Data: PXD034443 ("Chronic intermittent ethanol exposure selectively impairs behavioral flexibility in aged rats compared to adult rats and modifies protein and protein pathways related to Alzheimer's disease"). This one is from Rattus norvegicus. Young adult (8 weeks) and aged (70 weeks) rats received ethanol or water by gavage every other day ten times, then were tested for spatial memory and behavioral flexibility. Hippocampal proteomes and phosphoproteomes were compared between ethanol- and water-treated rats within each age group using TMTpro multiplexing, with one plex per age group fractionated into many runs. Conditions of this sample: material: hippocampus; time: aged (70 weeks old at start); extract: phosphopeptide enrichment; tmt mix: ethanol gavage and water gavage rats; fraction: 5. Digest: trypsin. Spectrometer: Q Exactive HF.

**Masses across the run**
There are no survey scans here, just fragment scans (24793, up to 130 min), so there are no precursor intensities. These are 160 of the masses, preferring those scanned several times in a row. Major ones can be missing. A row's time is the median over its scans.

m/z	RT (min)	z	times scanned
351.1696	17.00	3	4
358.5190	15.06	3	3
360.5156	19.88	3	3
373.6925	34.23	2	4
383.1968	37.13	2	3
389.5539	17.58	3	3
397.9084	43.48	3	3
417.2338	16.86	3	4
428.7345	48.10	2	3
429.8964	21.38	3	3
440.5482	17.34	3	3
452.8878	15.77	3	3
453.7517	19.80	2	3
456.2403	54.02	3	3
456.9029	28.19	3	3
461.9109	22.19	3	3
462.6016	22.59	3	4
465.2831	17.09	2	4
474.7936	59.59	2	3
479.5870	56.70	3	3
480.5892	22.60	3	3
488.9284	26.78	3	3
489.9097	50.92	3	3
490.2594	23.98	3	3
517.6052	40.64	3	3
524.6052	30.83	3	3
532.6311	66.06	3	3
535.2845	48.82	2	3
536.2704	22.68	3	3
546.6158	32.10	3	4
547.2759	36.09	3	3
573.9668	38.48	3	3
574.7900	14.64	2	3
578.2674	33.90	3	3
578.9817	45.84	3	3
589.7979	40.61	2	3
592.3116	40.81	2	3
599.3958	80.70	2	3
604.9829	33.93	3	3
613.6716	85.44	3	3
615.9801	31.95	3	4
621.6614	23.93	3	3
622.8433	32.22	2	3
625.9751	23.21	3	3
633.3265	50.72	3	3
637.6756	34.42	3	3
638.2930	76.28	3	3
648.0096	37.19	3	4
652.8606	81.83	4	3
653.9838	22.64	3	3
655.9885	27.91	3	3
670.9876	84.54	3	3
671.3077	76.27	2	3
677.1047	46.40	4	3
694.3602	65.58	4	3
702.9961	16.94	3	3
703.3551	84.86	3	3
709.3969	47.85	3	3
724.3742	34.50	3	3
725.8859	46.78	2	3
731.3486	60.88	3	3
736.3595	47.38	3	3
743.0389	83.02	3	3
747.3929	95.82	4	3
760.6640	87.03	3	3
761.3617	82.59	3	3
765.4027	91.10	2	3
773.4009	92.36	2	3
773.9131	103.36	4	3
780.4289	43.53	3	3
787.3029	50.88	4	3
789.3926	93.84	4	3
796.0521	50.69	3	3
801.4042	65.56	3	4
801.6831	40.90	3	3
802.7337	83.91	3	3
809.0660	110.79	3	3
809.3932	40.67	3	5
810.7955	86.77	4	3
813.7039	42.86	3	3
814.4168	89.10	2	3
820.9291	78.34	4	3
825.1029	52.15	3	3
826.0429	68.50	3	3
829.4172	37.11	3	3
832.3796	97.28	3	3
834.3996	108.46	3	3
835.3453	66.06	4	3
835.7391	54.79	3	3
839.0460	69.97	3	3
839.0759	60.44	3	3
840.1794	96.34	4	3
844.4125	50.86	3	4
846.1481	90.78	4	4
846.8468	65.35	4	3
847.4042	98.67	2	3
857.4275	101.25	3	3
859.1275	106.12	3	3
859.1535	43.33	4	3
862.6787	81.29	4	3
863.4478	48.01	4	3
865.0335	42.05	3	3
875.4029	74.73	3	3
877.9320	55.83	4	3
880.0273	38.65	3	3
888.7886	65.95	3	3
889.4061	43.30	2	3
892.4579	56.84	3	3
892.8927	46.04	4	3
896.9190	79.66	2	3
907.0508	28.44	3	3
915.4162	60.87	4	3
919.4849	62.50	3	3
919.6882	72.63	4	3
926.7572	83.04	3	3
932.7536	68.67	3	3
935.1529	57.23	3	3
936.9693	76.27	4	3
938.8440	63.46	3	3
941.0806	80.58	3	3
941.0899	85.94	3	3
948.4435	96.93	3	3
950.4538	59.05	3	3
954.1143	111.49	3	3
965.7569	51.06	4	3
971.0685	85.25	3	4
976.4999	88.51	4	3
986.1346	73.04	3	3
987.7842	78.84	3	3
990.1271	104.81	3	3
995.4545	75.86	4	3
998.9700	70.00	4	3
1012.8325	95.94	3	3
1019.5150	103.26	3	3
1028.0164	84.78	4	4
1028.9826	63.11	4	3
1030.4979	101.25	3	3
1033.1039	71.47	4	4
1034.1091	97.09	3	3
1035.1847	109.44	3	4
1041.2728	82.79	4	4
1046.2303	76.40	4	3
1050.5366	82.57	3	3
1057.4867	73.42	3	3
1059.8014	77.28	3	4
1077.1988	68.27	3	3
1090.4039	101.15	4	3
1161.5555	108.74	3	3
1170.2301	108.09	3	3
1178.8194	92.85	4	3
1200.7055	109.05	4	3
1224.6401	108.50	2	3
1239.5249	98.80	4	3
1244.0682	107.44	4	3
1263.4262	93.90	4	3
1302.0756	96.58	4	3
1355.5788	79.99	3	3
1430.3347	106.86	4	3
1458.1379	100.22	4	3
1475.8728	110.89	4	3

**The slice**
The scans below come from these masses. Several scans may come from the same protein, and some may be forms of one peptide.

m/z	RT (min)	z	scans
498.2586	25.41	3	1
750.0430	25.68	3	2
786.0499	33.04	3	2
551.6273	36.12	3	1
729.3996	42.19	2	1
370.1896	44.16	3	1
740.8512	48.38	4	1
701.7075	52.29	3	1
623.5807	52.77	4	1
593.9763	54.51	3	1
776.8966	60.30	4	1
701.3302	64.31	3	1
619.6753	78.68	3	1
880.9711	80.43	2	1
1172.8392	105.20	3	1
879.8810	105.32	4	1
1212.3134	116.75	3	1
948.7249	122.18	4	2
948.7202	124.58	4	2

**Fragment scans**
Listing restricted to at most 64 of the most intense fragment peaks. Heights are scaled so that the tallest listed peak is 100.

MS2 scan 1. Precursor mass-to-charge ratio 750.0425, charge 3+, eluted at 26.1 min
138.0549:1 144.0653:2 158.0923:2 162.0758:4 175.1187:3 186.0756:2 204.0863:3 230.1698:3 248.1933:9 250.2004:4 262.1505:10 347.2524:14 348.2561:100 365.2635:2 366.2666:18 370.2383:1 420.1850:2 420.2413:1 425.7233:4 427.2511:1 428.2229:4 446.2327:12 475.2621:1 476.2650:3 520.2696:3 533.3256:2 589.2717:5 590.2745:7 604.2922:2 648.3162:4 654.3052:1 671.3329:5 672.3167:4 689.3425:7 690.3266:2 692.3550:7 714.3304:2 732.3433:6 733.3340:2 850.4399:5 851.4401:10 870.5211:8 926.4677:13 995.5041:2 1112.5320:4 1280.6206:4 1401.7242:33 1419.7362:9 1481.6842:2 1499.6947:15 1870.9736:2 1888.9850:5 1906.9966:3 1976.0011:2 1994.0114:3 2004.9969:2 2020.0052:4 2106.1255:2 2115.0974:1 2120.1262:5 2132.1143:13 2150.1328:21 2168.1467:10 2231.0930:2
Labelled peaks: y_1 +R = 175.12 | y_2 +S = 262.15 | y_11 = 1112.53 | y_13 +PA = 1280.62 | b_13 2+ = 850.44 | y_1-NH3 = 158.09 | b_5-H3PO4 = 870.52 | b_16-H3PO4 = 1888.99
Ranked matches:
1. (tmtpro)-RRPSS(ph)PAPGPSQPATDSR | likely, 80%
2. (tmtpro)-RRPS(ph)SPAPGPSQPATDSR | unlikely, 10%
The peaks do not settle the modification site.
Source protein: Histone H3-like centromeric protein A (Cenpa, A6HAC7)

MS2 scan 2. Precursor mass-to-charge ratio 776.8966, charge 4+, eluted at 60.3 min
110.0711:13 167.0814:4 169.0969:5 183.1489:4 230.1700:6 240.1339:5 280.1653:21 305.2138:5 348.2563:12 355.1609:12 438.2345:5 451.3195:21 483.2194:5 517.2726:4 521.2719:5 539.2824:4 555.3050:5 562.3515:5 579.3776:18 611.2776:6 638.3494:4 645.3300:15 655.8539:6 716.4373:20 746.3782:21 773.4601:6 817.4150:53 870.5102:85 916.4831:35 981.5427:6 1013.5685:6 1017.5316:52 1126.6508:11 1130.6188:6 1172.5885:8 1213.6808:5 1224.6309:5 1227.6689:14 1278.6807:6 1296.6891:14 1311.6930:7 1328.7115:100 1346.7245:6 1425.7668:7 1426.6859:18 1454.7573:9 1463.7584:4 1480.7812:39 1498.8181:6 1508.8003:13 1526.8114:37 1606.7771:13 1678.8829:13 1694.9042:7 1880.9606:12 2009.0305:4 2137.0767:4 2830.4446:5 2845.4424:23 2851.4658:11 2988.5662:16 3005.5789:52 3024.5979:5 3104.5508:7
Labelled peaks: y_1 +K(tmtpro) = 451.32 | y_2 +Q = 579.38 | y_3 +H = 716.44 | y_4 +G = 773.46 | y_5 +P = 870.51 | y_9 3+ = 438.23 | y_11 +PA = 1480.78 | y_13 +PT = 1678.88 | b_8 = 1224.63 | b_10 +SD = 1426.69 | y_2-NH3 = 562.35 | y_6-NH3 = 981.54 | y_7-NH3 2+ = 555.31 | y_11-NH3 = 1463.76 | b_7-H3PO4 = 1013.57 | b_9-H3PO4 = 1213.68 | b_10-H3PO4 = 1328.71 | b_11-H3PO4 = 1425.77 | b_12-H3PO4 = 1526.81 | b_12-H2O = 1606.78 | b_14-H3PO4 = 1694.90 | b_17-H3PO4 = 2009.03 | b_18-H3PO4 = 2137.08 | prec = 3104.55 | int PA = 169.10 | int PAA = 240.13 | int PAAD = 355.16 | int PAADQ = 483.22 | int PAADQQ = 611.28 | H immonium = 110.07 | whole tag = 305.21
Ranked matches:
1. (tmtpro)-SRPEVS(ph)ALSDPTPAADQQPGHQK(tmtpro) | likely, 65%
2. (tmtpro)-S(ph)RPEVSALSDPTPAADQQPGHQK(tmtpro) | unlikely, 25%
3. (tmtpro)-SRPEVSALS(ph)DPTPAADQQPGHQK(tmtpro) | unlikely, 5%
The peaks do not settle the modification site.
Source protein: Ankyrin repeat domain-containing protein 6 (Ankrd6, F7FKY4)

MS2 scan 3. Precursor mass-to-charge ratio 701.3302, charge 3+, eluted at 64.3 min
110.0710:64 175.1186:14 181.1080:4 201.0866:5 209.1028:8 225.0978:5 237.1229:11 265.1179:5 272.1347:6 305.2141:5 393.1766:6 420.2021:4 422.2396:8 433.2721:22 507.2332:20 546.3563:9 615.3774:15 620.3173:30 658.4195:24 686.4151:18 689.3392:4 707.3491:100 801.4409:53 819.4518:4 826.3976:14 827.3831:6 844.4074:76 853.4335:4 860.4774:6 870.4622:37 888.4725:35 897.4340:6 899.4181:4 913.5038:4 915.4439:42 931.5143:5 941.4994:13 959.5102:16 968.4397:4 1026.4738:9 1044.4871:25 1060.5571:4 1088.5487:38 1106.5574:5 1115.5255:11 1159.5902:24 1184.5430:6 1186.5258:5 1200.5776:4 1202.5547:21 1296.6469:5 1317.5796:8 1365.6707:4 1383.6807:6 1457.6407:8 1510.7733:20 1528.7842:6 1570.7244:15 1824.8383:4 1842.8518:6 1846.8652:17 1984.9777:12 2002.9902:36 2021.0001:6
Labelled peaks: y_1 +R = 175.12 | y_3 +MN = 420.20 | y_4 +S = 507.23 | y_5 +L = 620.32 | y_6 +S = 707.35 | y_7 +H = 844.41 | y_8 +A = 915.44 | y_9 +E = 1044.49 | y_10 +A = 1115.53 | y_11 +S = 1202.55 | y_12 +D = 1317.58 | b_1 +(tmtpro)-Q = 433.27 | b_2 +L = 546.36 | b_5 +S(ph)AD = 899.42 | b_8 +SAE = 1186.53 | y_2-NH3 = 272.13 | y_6-H2O = 689.34 | y_7-H2O = 826.40 | y_7-NH3 = 827.38 | y_8-H2O = 897.43 | y_9-H2O = 1026.47 | y_11-H2O = 1184.54 | y_14-H3PO4 = 1457.64 | y_15-H3PO4 = 1570.72 | b_3-H3PO4 = 615.38 | b_4-H3PO4 = 686.42 | b_5-H3PO4 = 801.44 | b_6-H3PO4 = 888.47 | b_6-H2O = 968.44 | b_7-H3PO4 = 959.51 | b_8-H3PO4 = 1088.55 | b_9-H3PO4 = 1159.59 | b_10-H3PO4 = 1296.65 | b_11-H3PO4 = 1383.68 | int AH-CO = 181.11 | int AE = 201.09 | int AH = 209.10 | int HS = 225.10 | H immonium = 110.07 | whole tag = 305.21
Ranked matches:
1. (tmtpro)-QLS(ph)ADSAEAHSLSMNR picked at isotope +1 | confident, 99%
Source protein: Serine/threonine-protein kinase SIK3 (Sik3, M0RD40)

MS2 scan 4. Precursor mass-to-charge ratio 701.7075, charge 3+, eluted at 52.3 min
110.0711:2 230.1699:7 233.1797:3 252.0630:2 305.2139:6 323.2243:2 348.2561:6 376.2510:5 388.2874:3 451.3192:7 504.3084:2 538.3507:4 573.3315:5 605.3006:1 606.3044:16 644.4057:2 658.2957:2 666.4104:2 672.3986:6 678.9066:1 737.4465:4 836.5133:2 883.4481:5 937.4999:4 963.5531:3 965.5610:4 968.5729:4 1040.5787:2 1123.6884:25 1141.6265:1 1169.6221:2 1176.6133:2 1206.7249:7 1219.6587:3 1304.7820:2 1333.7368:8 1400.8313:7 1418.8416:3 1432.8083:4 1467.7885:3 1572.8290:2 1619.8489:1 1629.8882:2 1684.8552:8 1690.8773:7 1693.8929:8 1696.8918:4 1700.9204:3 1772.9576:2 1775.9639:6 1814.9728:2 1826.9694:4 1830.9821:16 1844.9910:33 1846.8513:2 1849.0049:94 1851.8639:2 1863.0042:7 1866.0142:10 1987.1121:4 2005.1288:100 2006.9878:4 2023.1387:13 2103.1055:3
Labelled peaks: y_1 +K(tmtpro) = 451.32 | y_2 +S = 538.35 | y_3 +Q = 666.41 | y_4 +A = 737.45 | y_5 +V = 836.51 | y_6 +E = 965.56 | y_9 +PRD = 1333.74 | y_10 +V = 1432.81 | b_1 +(tmtpro)-A = 376.25 | b_2 +Q = 504.31 | y_8-NH3 = 1219.66 | y_12-H3PO4 = 1629.89 | b_3-H3PO4 = 573.33 | b_4-H3PO4 = 672.40 | b_7-H3PO4 = 1040.58 | b_8-H3PO4 = 1169.62 | b_11-H3PO4 = 1467.79 | a_1 = 348.26 | prec = 2103.11 | whole tag = 305.21
Ranked matches:
1. (tmtpro)-AQS(ph)VPRDEVAQSK(tmtpro) | probable, 90%
Source protein: Ankyrin repeat domain-containing protein 6 (Ankrd6, F7FKY4)

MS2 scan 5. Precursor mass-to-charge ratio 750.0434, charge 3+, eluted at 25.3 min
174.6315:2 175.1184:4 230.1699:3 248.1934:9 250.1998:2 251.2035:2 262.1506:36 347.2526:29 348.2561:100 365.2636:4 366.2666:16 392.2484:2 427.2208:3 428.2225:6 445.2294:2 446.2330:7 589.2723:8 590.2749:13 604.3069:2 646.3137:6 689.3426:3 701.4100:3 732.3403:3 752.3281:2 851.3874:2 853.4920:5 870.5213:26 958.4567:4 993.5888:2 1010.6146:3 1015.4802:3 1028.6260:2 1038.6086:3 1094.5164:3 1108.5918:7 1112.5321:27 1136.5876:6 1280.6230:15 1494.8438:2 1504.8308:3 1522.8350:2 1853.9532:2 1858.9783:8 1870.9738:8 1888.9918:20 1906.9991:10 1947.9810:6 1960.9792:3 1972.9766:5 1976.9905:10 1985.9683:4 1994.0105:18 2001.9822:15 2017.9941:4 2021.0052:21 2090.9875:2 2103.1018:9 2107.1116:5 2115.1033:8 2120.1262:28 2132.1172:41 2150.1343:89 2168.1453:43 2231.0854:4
Labelled peaks: y_1 +R = 175.12 | y_2 +S = 262.15 | y_6 = 646.31 | y_9 +PSQ = 958.46 | y_10 +G = 1015.48 | y_11 +P = 1112.53 | y_13 +PA = 1280.62 | b_7 = 1136.59 | y_11-H2O = 1094.52 | b_4-H3PO4 2+ = 392.25 | b_5-H3PO4 = 870.52 | b_7-H3PO4 = 1038.61 | b_12-H3PO4 = 1504.83 | b_16-H3PO4 = 1888.99 | a_7 = 1108.59
Ranked matches:
1. (tmtpro)-RRPS(ph)SPAPGPSQPATDSR | possible, 45%
2. (tmtpro)-RRPSS(ph)PAPGPSQPATDSR | possible, 40%
The peaks do not settle the modification site.
Source protein: Histone H3-like centromeric protein A (Cenpa, A6HAC7)

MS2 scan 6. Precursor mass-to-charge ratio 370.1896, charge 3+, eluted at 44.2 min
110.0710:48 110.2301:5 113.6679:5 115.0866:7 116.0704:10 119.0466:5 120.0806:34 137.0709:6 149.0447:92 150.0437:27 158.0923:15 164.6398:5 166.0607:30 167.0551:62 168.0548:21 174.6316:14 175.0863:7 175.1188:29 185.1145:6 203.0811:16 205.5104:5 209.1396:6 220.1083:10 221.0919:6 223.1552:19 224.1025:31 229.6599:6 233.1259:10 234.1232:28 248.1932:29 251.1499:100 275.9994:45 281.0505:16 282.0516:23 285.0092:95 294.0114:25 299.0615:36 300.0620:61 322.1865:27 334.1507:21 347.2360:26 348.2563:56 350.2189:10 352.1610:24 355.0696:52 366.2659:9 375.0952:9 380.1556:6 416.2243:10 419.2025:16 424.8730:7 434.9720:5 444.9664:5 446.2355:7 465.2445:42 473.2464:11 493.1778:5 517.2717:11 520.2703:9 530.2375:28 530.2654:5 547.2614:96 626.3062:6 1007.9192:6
Labelled peaks: none
Ranked matches: unassigned

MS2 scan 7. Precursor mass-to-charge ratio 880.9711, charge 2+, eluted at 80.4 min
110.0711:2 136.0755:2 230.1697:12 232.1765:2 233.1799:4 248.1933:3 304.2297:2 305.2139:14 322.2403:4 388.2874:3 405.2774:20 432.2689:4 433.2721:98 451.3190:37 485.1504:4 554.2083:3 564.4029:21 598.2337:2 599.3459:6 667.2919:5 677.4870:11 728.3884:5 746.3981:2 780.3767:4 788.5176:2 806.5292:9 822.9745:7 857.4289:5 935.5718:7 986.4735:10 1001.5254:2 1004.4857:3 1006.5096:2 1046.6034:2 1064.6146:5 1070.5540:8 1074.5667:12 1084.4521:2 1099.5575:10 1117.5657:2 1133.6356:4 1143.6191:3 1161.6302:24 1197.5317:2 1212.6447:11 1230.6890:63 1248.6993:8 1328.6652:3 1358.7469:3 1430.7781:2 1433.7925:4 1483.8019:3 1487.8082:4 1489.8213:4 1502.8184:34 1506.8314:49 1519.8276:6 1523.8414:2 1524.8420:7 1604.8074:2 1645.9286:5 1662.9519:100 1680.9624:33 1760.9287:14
Labelled peaks: y_1 +K(tmtpro) = 451.32 | y_2 +I = 564.40 | y_3 +I = 677.49 | y_4 +E = 806.53 | y_5 +E = 935.57 | y_6 +E = 1064.61 | y_8 +PS(ph) = 1328.67 | b_1 +(tmtpro)-Q = 433.27 | b_6 = 1084.45 | b_7 +I = 1197.53 | y_4-H2O = 788.52 | y_6-H2O = 1046.60 | y_7-H3PO4 = 1133.64 | y_8-H3PO4 = 1230.69 | b_3-H3PO4 = 599.35 | b_4-H3PO4 = 728.39 | b_5-H3PO4 = 857.43 | b_6-H3PO4 = 986.47 | b_7-H3PO4 = 1099.56 | b_8-H3PO4 = 1212.64 | a_1 = 405.28 | prec = 1760.93 | whole tag = 305.21
Ranked matches:
1. (tmtpro)-QPS(ph)EEEIIK(tmtpro) | confident, 99%
Source protein: Astrocytic phosphoprotein PEA-15 (Pea15, Q5U318)

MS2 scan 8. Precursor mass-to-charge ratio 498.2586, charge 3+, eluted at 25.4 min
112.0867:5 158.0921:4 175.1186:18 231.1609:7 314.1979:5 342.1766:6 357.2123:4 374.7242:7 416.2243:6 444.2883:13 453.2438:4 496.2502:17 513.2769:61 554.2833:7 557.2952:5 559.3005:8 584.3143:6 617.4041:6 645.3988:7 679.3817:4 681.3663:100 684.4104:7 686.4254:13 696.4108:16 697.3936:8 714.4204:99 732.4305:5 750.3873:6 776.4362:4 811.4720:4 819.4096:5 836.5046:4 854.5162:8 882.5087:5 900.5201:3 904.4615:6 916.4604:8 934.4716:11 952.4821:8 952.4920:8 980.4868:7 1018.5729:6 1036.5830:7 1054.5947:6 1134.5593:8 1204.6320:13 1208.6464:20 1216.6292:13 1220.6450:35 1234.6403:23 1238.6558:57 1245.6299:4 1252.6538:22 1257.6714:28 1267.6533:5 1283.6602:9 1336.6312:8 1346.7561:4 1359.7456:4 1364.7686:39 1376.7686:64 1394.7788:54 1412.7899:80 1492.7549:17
Labelled peaks: y_1 +R = 175.12 | y_4 +GPS = 416.22 | y_5 +P = 513.28 | y_6 +A = 584.31 | y_7 +P = 681.37 | b_1 2+ +(tmtpro)-R = 231.16 | b_3 +PS = 645.40 | b_6 +S(ph)PA = 980.49 | b_8 +PG = 1134.56 | y_1-NH3 = 158.09 | y_3-NH3 = 342.18 | y_5-NH3 = 496.25 | y_8-H3PO4 = 750.39 | y_10-H3PO4 = 934.47 | b_3-H2O 2+ = 314.20 | b_4-H3PO4 = 714.42 | b_5-H3PO4 = 811.47 | b_6-H3PO4 = 882.51 | b_8-H3PO4 = 1036.58 | a_3 = 617.40 | a_6 = 952.49 | prec = 1492.75 | R-NH3 immonium = 112.09
Ranked matches:
1. (tmtpro)-RPSS(ph)PAPGPSR | probable, 95%
Source protein: Histone H3-like centromeric protein A (Cenpa, A6HAC7)

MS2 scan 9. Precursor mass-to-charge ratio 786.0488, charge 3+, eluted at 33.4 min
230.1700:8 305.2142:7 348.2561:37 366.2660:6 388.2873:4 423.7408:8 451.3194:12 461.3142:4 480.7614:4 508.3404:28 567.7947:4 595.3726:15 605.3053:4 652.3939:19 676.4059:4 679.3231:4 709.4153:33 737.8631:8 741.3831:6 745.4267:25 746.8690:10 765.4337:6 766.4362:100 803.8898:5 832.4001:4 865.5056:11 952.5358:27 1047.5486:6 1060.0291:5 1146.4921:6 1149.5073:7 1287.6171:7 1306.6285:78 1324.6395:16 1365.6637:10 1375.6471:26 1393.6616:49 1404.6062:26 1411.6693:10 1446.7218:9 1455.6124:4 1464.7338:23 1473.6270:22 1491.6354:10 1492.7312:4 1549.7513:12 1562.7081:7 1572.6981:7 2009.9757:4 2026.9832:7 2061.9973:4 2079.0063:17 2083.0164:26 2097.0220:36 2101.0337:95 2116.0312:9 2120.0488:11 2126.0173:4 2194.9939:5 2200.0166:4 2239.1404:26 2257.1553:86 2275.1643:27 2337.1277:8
Labelled peaks: y_1 +K(tmtpro) = 451.32 | y_3 +GS = 595.37 | y_4 +N = 709.42 | y_5 +G = 766.44 | y_6 +V = 865.51 | whole tag = 305.21
Ranked matches:
1. (tmtpro)-NGRADS(ph)T(ph)DLPVGNGSK(tmtpro) | possible, 50%
Source protein: Moesin, isoform CRA_b (Msn, A6IQ38), if the peptide is right

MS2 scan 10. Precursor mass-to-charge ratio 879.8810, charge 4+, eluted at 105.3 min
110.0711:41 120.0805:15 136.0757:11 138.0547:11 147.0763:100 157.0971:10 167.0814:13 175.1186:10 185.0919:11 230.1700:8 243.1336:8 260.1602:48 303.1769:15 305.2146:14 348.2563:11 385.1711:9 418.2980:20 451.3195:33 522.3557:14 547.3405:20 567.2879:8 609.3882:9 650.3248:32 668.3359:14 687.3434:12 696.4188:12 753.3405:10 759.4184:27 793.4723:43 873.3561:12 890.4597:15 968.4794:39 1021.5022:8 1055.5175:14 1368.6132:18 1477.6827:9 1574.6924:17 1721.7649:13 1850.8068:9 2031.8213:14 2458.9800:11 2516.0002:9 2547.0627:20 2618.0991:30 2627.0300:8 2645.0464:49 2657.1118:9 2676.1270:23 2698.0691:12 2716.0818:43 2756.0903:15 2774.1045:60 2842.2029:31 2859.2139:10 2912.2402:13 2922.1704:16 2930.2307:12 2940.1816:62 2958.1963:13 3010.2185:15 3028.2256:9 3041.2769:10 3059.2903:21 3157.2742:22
Labelled peaks: y_1 +Q = 147.08 | y_2 +L = 260.16 | y_24 = 2627.03 | b_1 +(tmtpro)-I = 418.30 | b_2 +E = 547.34 | b_4 +PD = 759.42 | b_5 +M = 890.46 | b_6 +M = 1021.50 | b_9 +SME = 1368.61 | b_10 2+ +H = 753.34 | b_22 = 2774.10 | b_24 +PS = 2958.20 | y_2-NH3 = 243.13 | b_11-H3PO4 = 1574.69 | b_12-H3PO4 = 1721.76 | b_13-H3PO4 = 1850.81 | b_14-H2O = 2031.82 | b_22-H3PO4 = 2676.13 | b_22-H2O = 2756.09 | b_24-H2O = 2940.18 | int PS-CO = 157.10 | int PS-H2O = 167.08 | int PS = 185.09 | int PSAE = 385.17 | H immonium = 110.07 | F immonium = 120.08 | whole tag = 305.21
Ranked matches:
1. (tmtpro)-IEPDMMSMEHS(ph)FETASHDGEAGPSAEVLQ | likely, 75%
2. (tmtpro)-IEPDMMSMEHSFETAS(ph)HDGEAGPSAEVLQ | unlikely, 10%
3. (tmtpro)-IEPDMMSMEHSFET(ph)ASHDGEAGPSAEVLQ | unlikely, 10%
The peaks do not settle the modification site.
Source protein: Nucleus accumbens-associated protein 1 (Nacc1, O35260)

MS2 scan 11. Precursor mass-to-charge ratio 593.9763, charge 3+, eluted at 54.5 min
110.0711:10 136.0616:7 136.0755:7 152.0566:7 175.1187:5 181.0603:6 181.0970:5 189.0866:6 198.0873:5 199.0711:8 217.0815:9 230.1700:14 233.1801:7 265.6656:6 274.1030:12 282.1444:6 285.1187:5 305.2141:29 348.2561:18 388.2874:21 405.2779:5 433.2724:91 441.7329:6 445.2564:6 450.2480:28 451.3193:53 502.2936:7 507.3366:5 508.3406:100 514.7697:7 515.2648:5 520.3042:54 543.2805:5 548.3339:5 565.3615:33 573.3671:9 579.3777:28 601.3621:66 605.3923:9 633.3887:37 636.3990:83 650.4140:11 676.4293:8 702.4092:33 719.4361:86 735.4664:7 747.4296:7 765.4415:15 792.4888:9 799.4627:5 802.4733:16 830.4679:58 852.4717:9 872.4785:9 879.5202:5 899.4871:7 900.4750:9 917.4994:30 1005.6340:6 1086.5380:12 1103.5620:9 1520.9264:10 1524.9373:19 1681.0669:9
Labelled peaks: y_1 +K(tmtpro) = 451.32 | y_2 +G = 508.34 | y_3 +A = 579.38 | y_4 +G = 636.40 | y_5 +E = 765.44 | y_6 +S = 852.47 | b_1 +(tmtpro)-Q = 433.27 | b_2 +S = 520.30 | b_3 +L = 633.39 | y_5-H2O = 747.43 | b_2-H2O = 502.29 | b_4-H3PO4 = 702.41 | b_5-H3PO4 = 830.47 | b_6-H3PO4 = 917.50 | b_8-H3PO4 = 1103.56 | a_1 = 405.28 | a_3 = 605.39 | int SE-CO = 189.09 | int SE-H2O = 199.07 | int SE = 217.08 | int SEG = 274.10 | whole tag = 305.21
Ranked matches:
1. (tmtpro)-QSLS(ph)QSEGAGK(tmtpro) | confident, 98%
Source protein: Oxysterol-binding protein (Osbpl6, D4A0F3)

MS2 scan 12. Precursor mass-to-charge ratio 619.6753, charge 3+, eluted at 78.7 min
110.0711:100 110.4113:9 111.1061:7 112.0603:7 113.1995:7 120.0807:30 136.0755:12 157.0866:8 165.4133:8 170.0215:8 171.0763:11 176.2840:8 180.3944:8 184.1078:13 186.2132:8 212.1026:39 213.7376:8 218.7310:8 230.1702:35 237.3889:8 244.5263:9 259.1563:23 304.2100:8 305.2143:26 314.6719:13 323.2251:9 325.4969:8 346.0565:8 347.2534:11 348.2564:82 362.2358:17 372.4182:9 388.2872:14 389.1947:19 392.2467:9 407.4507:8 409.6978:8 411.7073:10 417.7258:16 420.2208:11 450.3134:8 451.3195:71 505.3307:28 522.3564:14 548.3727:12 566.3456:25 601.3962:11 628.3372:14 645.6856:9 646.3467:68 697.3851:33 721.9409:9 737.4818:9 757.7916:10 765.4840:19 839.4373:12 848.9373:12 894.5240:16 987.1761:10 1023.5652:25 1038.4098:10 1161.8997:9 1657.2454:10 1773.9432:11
Labelled peaks: y_1 +K(tmtpro) = 451.32 | y_2 +D = 566.35 | y_3 +M = 697.39 | y_4 2+ +H = 417.73 | b_1 +(tmtpro)-S = 392.25 | b_2 +I = 505.33 | b_4 +IF = 765.48 | b_5 +E = 894.52 | b_6 +E = 1023.57 | a_4 = 737.48 | H immonium = 110.07 | F immonium = 120.08 | whole tag = 305.21
Ranked matches:
1. (tmtpro)-SIIFEEHMDK(tmtpro) | confident, 99%
Source protein: 3-hydroxyisobutyryl-CoA hydrolase, mitochondrial (Hibch, Q5XIE6)

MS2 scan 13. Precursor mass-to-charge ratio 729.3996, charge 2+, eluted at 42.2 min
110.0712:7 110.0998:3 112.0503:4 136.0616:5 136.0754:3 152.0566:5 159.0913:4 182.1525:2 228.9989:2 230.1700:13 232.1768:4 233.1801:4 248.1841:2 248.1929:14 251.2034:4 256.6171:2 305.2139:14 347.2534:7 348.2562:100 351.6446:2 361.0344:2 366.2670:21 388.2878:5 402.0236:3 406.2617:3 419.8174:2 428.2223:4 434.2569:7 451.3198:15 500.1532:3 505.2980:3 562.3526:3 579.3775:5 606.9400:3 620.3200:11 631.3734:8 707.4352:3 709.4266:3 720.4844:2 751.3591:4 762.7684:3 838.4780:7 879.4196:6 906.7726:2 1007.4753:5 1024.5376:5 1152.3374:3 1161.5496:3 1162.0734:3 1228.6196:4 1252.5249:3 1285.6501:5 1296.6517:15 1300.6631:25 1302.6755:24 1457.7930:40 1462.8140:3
Labelled peaks: y_1 +K(tmtpro) = 451.32 | y_2 +Q = 579.38 | y_3 +Q = 707.44 | y_4 +M = 838.48 | y_6 +AD = 1024.54 | b_1 +(tmtpro)-E = 434.26 | b_2 +A = 505.30 | b_3 +D = 620.32 | b_4 +M = 751.36 | b_5 +Q = 879.42 | b_6 +Q = 1007.48 | y_2-NH3 = 562.35 | a_1 = 406.26 | prec = 1457.79 | whole tag = 305.21
Ranked matches:
1. (tmtpro)-EADMQQK(tmtpro) | confident, 99%
Source protein: Cytoplasmic dynein 1 intermediate chain 1 (Dync1i1, Q63100)

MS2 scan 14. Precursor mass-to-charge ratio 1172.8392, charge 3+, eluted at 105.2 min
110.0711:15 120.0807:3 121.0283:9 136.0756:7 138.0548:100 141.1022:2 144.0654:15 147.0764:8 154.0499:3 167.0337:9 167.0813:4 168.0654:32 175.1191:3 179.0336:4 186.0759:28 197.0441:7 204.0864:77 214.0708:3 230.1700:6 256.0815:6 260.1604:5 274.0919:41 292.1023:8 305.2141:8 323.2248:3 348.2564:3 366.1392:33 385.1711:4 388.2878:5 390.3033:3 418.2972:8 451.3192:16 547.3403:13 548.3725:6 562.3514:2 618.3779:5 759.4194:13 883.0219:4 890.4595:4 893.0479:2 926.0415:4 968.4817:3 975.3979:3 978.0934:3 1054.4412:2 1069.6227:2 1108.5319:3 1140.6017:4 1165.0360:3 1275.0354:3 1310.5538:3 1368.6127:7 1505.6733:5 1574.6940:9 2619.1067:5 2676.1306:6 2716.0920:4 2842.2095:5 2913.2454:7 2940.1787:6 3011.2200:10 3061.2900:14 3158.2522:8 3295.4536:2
Labelled peaks: y_1 +Q = 147.08 | y_2 +L = 260.16 | b_1 +(tmtpro)-I = 418.30 | b_2 +E = 547.34 | b_4 +PD = 759.42 | b_5 +M = 890.46 | b_7 +MS = 1108.53 | b_9 +ME = 1368.61 | b_10 +H = 1505.67 | b_26 = 3158.25 | b_11-H3PO4 = 1574.69 | b_21-H3PO4 = 2619.11 | b_22-H3PO4 = 2676.13 | b_24-H2O = 2940.18 | b_25-H2O = 3011.22 | a_1 = 390.30 | H immonium = 110.07 | F immonium = 120.08 | whole tag = 305.21
Ranked matches:
1. (tmtpro)-IEPDMMSMEHS(ph)FETASHDGEAGPSAEVLQ | possible, 40%
2. (tmtpro)-IEPDMMSMEHSFETAS(ph)HDGEAGPSAEVLQ | unlikely, 35%
3. (tmtpro)-IEPDMMSMEHSFET(ph)ASHDGEAGPSAEVLQ | unlikely, 10%
The peaks do not settle the modification site.
Source protein: Nucleus accumbens-associated protein 1 (Nacc1, O35260)

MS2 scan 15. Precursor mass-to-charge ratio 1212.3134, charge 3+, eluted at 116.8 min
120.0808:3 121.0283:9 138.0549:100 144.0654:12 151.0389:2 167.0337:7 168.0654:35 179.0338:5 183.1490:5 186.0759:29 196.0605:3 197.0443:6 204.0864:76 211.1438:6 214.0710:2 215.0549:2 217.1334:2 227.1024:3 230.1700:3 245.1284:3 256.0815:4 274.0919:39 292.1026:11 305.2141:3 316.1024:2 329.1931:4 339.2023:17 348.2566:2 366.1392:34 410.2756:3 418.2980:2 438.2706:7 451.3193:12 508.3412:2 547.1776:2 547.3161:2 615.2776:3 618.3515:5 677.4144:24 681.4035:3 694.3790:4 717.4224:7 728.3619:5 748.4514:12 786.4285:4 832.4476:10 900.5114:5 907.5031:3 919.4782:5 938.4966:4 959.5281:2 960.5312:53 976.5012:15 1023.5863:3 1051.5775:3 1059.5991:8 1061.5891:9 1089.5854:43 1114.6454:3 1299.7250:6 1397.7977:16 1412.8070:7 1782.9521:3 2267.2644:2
Labelled peaks: y_1 +K(tmtpro) = 451.32 | y_3 +PE = 677.41 | y_4 +A = 748.45 | y_6 +PD = 960.53 | y_7 +V = 1059.60 | y_10 +PLQ = 1397.80 | b_3 +(tmtpro)-GGQ = 547.32 | b_4 +A = 618.35 | b_5 +V = 717.42 | b_6 +D = 832.45 | b_7 +S = 919.48 | b_8 +G = 976.50 | b_9 +I = 1089.59 | b_11 +PL = 1299.73 | b_12 +L = 1412.81 | b_16-H3PO4 = 1782.95 | a_9 = 1061.59 | int PLQ = 339.20 | int PLQV = 438.27 | F immonium = 120.08 | whole tag = 305.21
Ranked matches:
1. (tmtpro)-GGQAVDSGIPLLS(ph)VSDPFIPLQVPDAPEK(tmtpro) | possible, 55%
2. (tmtpro)-GGQAVDSGIPLLSVS(ph)DPFIPLQVPDAPEK(tmtpro) | possible, 45%
The peaks do not settle the modification site.
Source protein: AP2-associated protein kinase 1 (Aak1, P0C1X8)

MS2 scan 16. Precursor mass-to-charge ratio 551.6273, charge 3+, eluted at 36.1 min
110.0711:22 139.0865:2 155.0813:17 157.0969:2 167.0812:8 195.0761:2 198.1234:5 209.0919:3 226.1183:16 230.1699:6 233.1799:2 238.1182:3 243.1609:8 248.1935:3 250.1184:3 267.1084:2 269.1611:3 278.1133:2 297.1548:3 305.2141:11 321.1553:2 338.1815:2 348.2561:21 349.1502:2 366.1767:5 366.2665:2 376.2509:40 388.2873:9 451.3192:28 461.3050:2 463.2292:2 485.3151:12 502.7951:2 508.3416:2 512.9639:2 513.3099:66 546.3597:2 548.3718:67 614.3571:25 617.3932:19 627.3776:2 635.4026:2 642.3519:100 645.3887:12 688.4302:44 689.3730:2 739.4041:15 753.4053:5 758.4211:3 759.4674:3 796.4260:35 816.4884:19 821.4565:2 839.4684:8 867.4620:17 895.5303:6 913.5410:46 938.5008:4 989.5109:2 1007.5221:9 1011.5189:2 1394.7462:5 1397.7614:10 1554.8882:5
Labelled peaks: y_1 +K(tmtpro) = 451.32 | y_2 +P = 548.37 | y_7 = 1011.52 | b_1 +(tmtpro)-A = 376.25 | b_2 +H = 513.31 | b_3 +E = 642.35 | b_4 +P = 739.40 | b_5 +G = 796.43 | b_6 +A = 867.46 | b_7 +A = 938.50 | y_3-H3PO4 = 617.39 | y_4-H3PO4 = 688.43 | y_5-H3PO4 = 759.47 | y_6-H3PO4 = 816.49 | y_7-H3PO4 = 913.54 | b_8-H3PO4 = 1007.52 | a_1 = 348.26 | a_2 = 485.32 | a_3 = 614.36 | a_6 = 839.47 | int PG = 155.08 | int PGA = 226.12 | int HE = 267.11 | int PGAA = 297.15 | H immonium = 110.07 | whole tag = 305.21
Ranked matches:
1. (tmtpro)-AHEPGAAS(ph)PK(tmtpro) | confident, 99%
Source protein: Zinc finger protein 354C (Znf354c, Q9EPU7)

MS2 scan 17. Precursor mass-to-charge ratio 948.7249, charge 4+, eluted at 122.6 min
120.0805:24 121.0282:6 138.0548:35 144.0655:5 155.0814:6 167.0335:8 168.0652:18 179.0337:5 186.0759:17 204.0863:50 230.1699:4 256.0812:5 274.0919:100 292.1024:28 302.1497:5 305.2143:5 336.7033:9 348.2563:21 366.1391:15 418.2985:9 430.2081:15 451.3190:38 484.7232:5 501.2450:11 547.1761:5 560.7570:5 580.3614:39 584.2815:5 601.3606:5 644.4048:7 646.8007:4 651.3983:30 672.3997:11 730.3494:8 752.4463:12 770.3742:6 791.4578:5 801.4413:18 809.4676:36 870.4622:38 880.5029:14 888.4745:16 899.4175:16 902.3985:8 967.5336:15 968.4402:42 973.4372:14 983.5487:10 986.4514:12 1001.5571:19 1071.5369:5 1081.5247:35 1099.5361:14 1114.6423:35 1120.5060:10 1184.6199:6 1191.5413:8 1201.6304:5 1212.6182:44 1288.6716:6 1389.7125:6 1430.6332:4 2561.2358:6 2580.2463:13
Labelled peaks: y_1 +K(tmtpro) = 451.32 | y_2 +E = 580.36 | y_3 +A = 651.40 | y_4 +T = 752.45 | y_5 +G = 809.47 | y_6 +A = 880.50 | y_7 +S = 967.53 | y_9 +SF = 1201.63 | y_10 +S = 1288.67 | y_11 +T = 1389.71 | y_23 = 2580.25 | b_1 +(tmtpro)-L = 418.30 | b_5 = 770.37 | b_6 +E = 899.42 | b_7 +S = 986.45 | b_8 +L = 1099.54 | b_9 +I = 1212.62 | y_5-H2O = 791.46 | y_9-NH3 = 1184.62 | b_4-H3PO4 = 601.36 | b_5-H3PO4 = 672.40 | b_6-H3PO4 = 801.44 | b_7-H3PO4 = 888.47 | b_7-H2O = 968.44 | b_8-H3PO4 = 1001.56 | b_8-H2O = 1081.52 | b_9-H3PO4 = 1114.64 | a_8 = 1071.54 | int PG = 155.08 | int PGF = 302.15 | int PGFQ = 430.21 | int PGFQA = 501.25 | F immonium = 120.08 | whole tag = 305.21
Ranked matches:
1. (tmtpro)-LGGS(ph)AESLIPGFQATQGDAFATSSFSAGTAEK(tmtpro) | confident, 99%
Source protein: AP2-associated protein kinase 1 (Aak1, P0C1X8)

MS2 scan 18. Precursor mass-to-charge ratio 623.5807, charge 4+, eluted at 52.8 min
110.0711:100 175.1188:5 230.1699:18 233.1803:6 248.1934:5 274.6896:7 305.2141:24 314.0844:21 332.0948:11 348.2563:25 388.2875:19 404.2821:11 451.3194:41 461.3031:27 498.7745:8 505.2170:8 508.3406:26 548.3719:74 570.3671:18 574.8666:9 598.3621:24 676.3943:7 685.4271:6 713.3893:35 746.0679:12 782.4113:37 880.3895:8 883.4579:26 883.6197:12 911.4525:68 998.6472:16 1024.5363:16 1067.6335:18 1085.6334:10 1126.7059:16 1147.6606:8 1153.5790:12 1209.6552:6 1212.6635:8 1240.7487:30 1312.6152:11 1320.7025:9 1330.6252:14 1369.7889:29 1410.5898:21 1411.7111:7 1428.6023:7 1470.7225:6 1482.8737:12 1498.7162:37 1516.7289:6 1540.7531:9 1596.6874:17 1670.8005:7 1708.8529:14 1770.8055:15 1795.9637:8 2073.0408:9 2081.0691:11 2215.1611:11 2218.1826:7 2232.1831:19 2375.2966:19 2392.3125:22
Labelled peaks: y_1 +K(tmtpro) = 451.32 | y_2 +K(tmtpro) = 883.62 | y_3 +D = 998.65 | y_4 +Q = 1126.71 | y_5 +N = 1240.75 | y_6 +E = 1369.79 | y_7 +L = 1482.87 | b_1 +(tmtpro)-V = 404.28 | b_2 +G = 461.30 | b_3 +H = 598.36 | b_4 +D = 713.39 | b_5 +S(ph) = 880.39 | b_6 2+ +E = 505.22 | y_6-H2O 2+ = 676.39 | y_10-H3PO4 = 1795.96 | b_5-H3PO4 = 782.41 | b_6-H3PO4 = 911.45 | b_7-H3PO4 = 1024.54 | b_8-H3PO4 = 1153.58 | a_3 = 570.37 | H immonium = 110.07 | whole tag = 305.21
Ranked matches:
1. (tmtpro)-VGHDS(ph)ELENQDK(tmtpro)K(tmtpro) | confident, 99%
Source protein: Cytoplasmic dynein 1 intermediate chain 1 (Dync1i1, Q63100)

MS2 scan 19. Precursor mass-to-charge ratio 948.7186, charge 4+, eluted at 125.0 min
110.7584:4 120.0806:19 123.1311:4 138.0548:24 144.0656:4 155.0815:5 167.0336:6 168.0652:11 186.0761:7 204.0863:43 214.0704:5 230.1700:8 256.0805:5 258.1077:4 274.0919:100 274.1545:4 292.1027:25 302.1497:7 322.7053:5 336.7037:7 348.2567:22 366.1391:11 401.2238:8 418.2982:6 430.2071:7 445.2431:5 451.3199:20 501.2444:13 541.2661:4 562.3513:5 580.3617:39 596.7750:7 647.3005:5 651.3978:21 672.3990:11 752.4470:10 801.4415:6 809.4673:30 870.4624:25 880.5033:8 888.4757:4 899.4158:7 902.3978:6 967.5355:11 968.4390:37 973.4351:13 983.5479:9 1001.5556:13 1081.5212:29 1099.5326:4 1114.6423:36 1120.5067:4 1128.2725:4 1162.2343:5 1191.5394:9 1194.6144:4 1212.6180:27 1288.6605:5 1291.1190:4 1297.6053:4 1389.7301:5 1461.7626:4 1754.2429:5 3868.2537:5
The same precursor as scan 17, but 2 min later. Shared peaks include that scan's y_1, y_2, y_3, y_4, y_5, y_6, y_7 and y_10.
Labelled peaks: y_1 +K(tmtpro) = 451.32 | y_2 +E = 580.36 | y_3 +A = 651.40 | y_4 +T = 752.45 | y_5 +G = 809.47 | y_6 +A = 880.50 | y_7 +S = 967.54 | y_10 +SSF = 1288.66 | b_1 +(tmtpro)-L = 418.30 | b_6 = 899.42 | b_8 +SL = 1099.53 | b_9 +I = 1212.62 | y_2-H2O = 562.35 | b_5-H3PO4 = 672.40 | b_6-H3PO4 = 801.44 | b_7-H3PO4 = 888.48 | b_7-H2O = 968.44 | b_8-H3PO4 = 1001.56 | b_8-H2O = 1081.52 | b_9-H3PO4 = 1114.64 | b_9-H2O = 1194.61 | int PG = 155.08 | int PGF = 302.15 | int PGFQ = 430.21 | int PGFQA = 501.24 | F immonium = 120.08
Ranked matches:
1. (tmtpro)-LGGS(ph)AESLIPGFQATQGDAFATSSFSAGTAEK(tmtpro) | probable, 90%
Source protein: AP2-associated protein kinase 1 (Aak1, P0C1X8)

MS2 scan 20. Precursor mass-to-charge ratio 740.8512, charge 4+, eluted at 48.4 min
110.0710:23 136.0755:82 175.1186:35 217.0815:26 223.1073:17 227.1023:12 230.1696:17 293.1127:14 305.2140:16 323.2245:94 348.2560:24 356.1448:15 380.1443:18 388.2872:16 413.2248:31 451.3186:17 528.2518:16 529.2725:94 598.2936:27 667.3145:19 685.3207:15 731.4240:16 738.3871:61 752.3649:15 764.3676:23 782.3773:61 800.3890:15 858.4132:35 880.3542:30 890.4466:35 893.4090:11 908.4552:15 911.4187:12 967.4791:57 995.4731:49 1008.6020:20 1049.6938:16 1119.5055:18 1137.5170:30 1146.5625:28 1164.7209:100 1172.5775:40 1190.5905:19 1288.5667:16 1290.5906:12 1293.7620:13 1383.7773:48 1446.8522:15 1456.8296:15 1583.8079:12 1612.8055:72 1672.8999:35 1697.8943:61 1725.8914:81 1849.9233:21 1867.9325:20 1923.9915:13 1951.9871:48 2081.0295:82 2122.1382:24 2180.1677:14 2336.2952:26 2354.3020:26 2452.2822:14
Labelled peaks: none
Ranked matches: not identified

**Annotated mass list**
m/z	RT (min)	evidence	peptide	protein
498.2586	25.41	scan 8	(tmtpro)-RPSS(ph)PAPGPSR	Cenpa
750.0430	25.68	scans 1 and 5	(tmtpro)-RRPSS(ph)PAPGPSQPATDSR (site uncertain)	Cenpa
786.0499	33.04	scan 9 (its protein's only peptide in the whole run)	(tmtpro)-NGRADS(ph)T(ph)DLPVGNGSK(tmtpro) (only a guess)	Msn, if the peptide is right (rests on one peptide)
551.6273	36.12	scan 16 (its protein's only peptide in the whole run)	(tmtpro)-AHEPGAAS(ph)PK(tmtpro)	Znf354c (rests on one peptide)
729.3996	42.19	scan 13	(tmtpro)-EADMQQK(tmtpro)	Dync1i1
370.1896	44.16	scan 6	unknown	-
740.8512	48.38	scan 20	unknown	-
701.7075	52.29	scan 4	(tmtpro)-AQS(ph)VPRDEVAQSK(tmtpro)	Ankrd6
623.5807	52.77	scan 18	(tmtpro)-VGHDS(ph)ELENQDK(tmtpro)K(tmtpro)	Dync1i1
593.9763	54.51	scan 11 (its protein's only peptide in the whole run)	(tmtpro)-QSLS(ph)QSEGAGK(tmtpro)	Osbpl6 (rests on one peptide)
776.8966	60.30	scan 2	(tmtpro)-SRPEVS(ph)ALSDPTPAADQQPGHQK(tmtpro) (site uncertain)	Ankrd6
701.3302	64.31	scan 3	(tmtpro)-QLS(ph)ADSAEAHSLSMNR picked at isotope +1	Sik3
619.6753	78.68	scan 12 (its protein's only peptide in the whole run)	(tmtpro)-SIIFEEHMDK(tmtpro)	Hibch (rests on one peptide)
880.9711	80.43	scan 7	(tmtpro)-QPS(ph)EEEIIK(tmtpro)	Pea15
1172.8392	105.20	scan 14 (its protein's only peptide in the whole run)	(tmtpro)-IEPDMMSMEHS(ph)FETASHDGEAGPSAEVLQ (site uncertain)	Nacc1 (rests on one peptide)
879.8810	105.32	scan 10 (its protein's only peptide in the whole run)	(tmtpro)-IEPDMMSMEHS(ph)FETASHDGEAGPSAEVLQ (site uncertain)	Nacc1 (rests on one peptide)
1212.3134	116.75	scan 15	(tmtpro)-GGQAVDSGIPLLS(ph)VSDPFIPLQVPDAPEK(tmtpro) (site uncertain)	Aak1
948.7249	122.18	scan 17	(tmtpro)-LGGS(ph)AESLIPGFQATQGDAFATSSFSAGTAEK(tmtpro)	Aak1
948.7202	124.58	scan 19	(tmtpro)-LGGS(ph)AESLIPGFQATQGDAFATSSFSAGTAEK(tmtpro)	Aak1

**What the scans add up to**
- Scans 1, 5 and 8: 2 peptides of Histone H3-like centromeric protein A (Cenpa, A6HAC7). These scans cover residues 12-29 and 38-48 of its 159 residues.
- Scans 2 and 4: 2 peptides of Ankyrin repeat domain-containing protein 6 (Ankrd6, F7FKY4). These scans cover residues 287-299 and 340-362 of its 713 residues.
- Scans 13 and 18: 2 peptides of Cytoplasmic dynein 1 intermediate chain 1 (Dync1i1, Q63100). These scans cover residues 36-42 and 191-203 of its 643 residues.
- Scans 15, 17 and 19: 2 peptides of AP2-associated protein kinase 1 (Aak1, P0C1X8). These scans cover residues 729-760 and 763-791 of its 962 residues.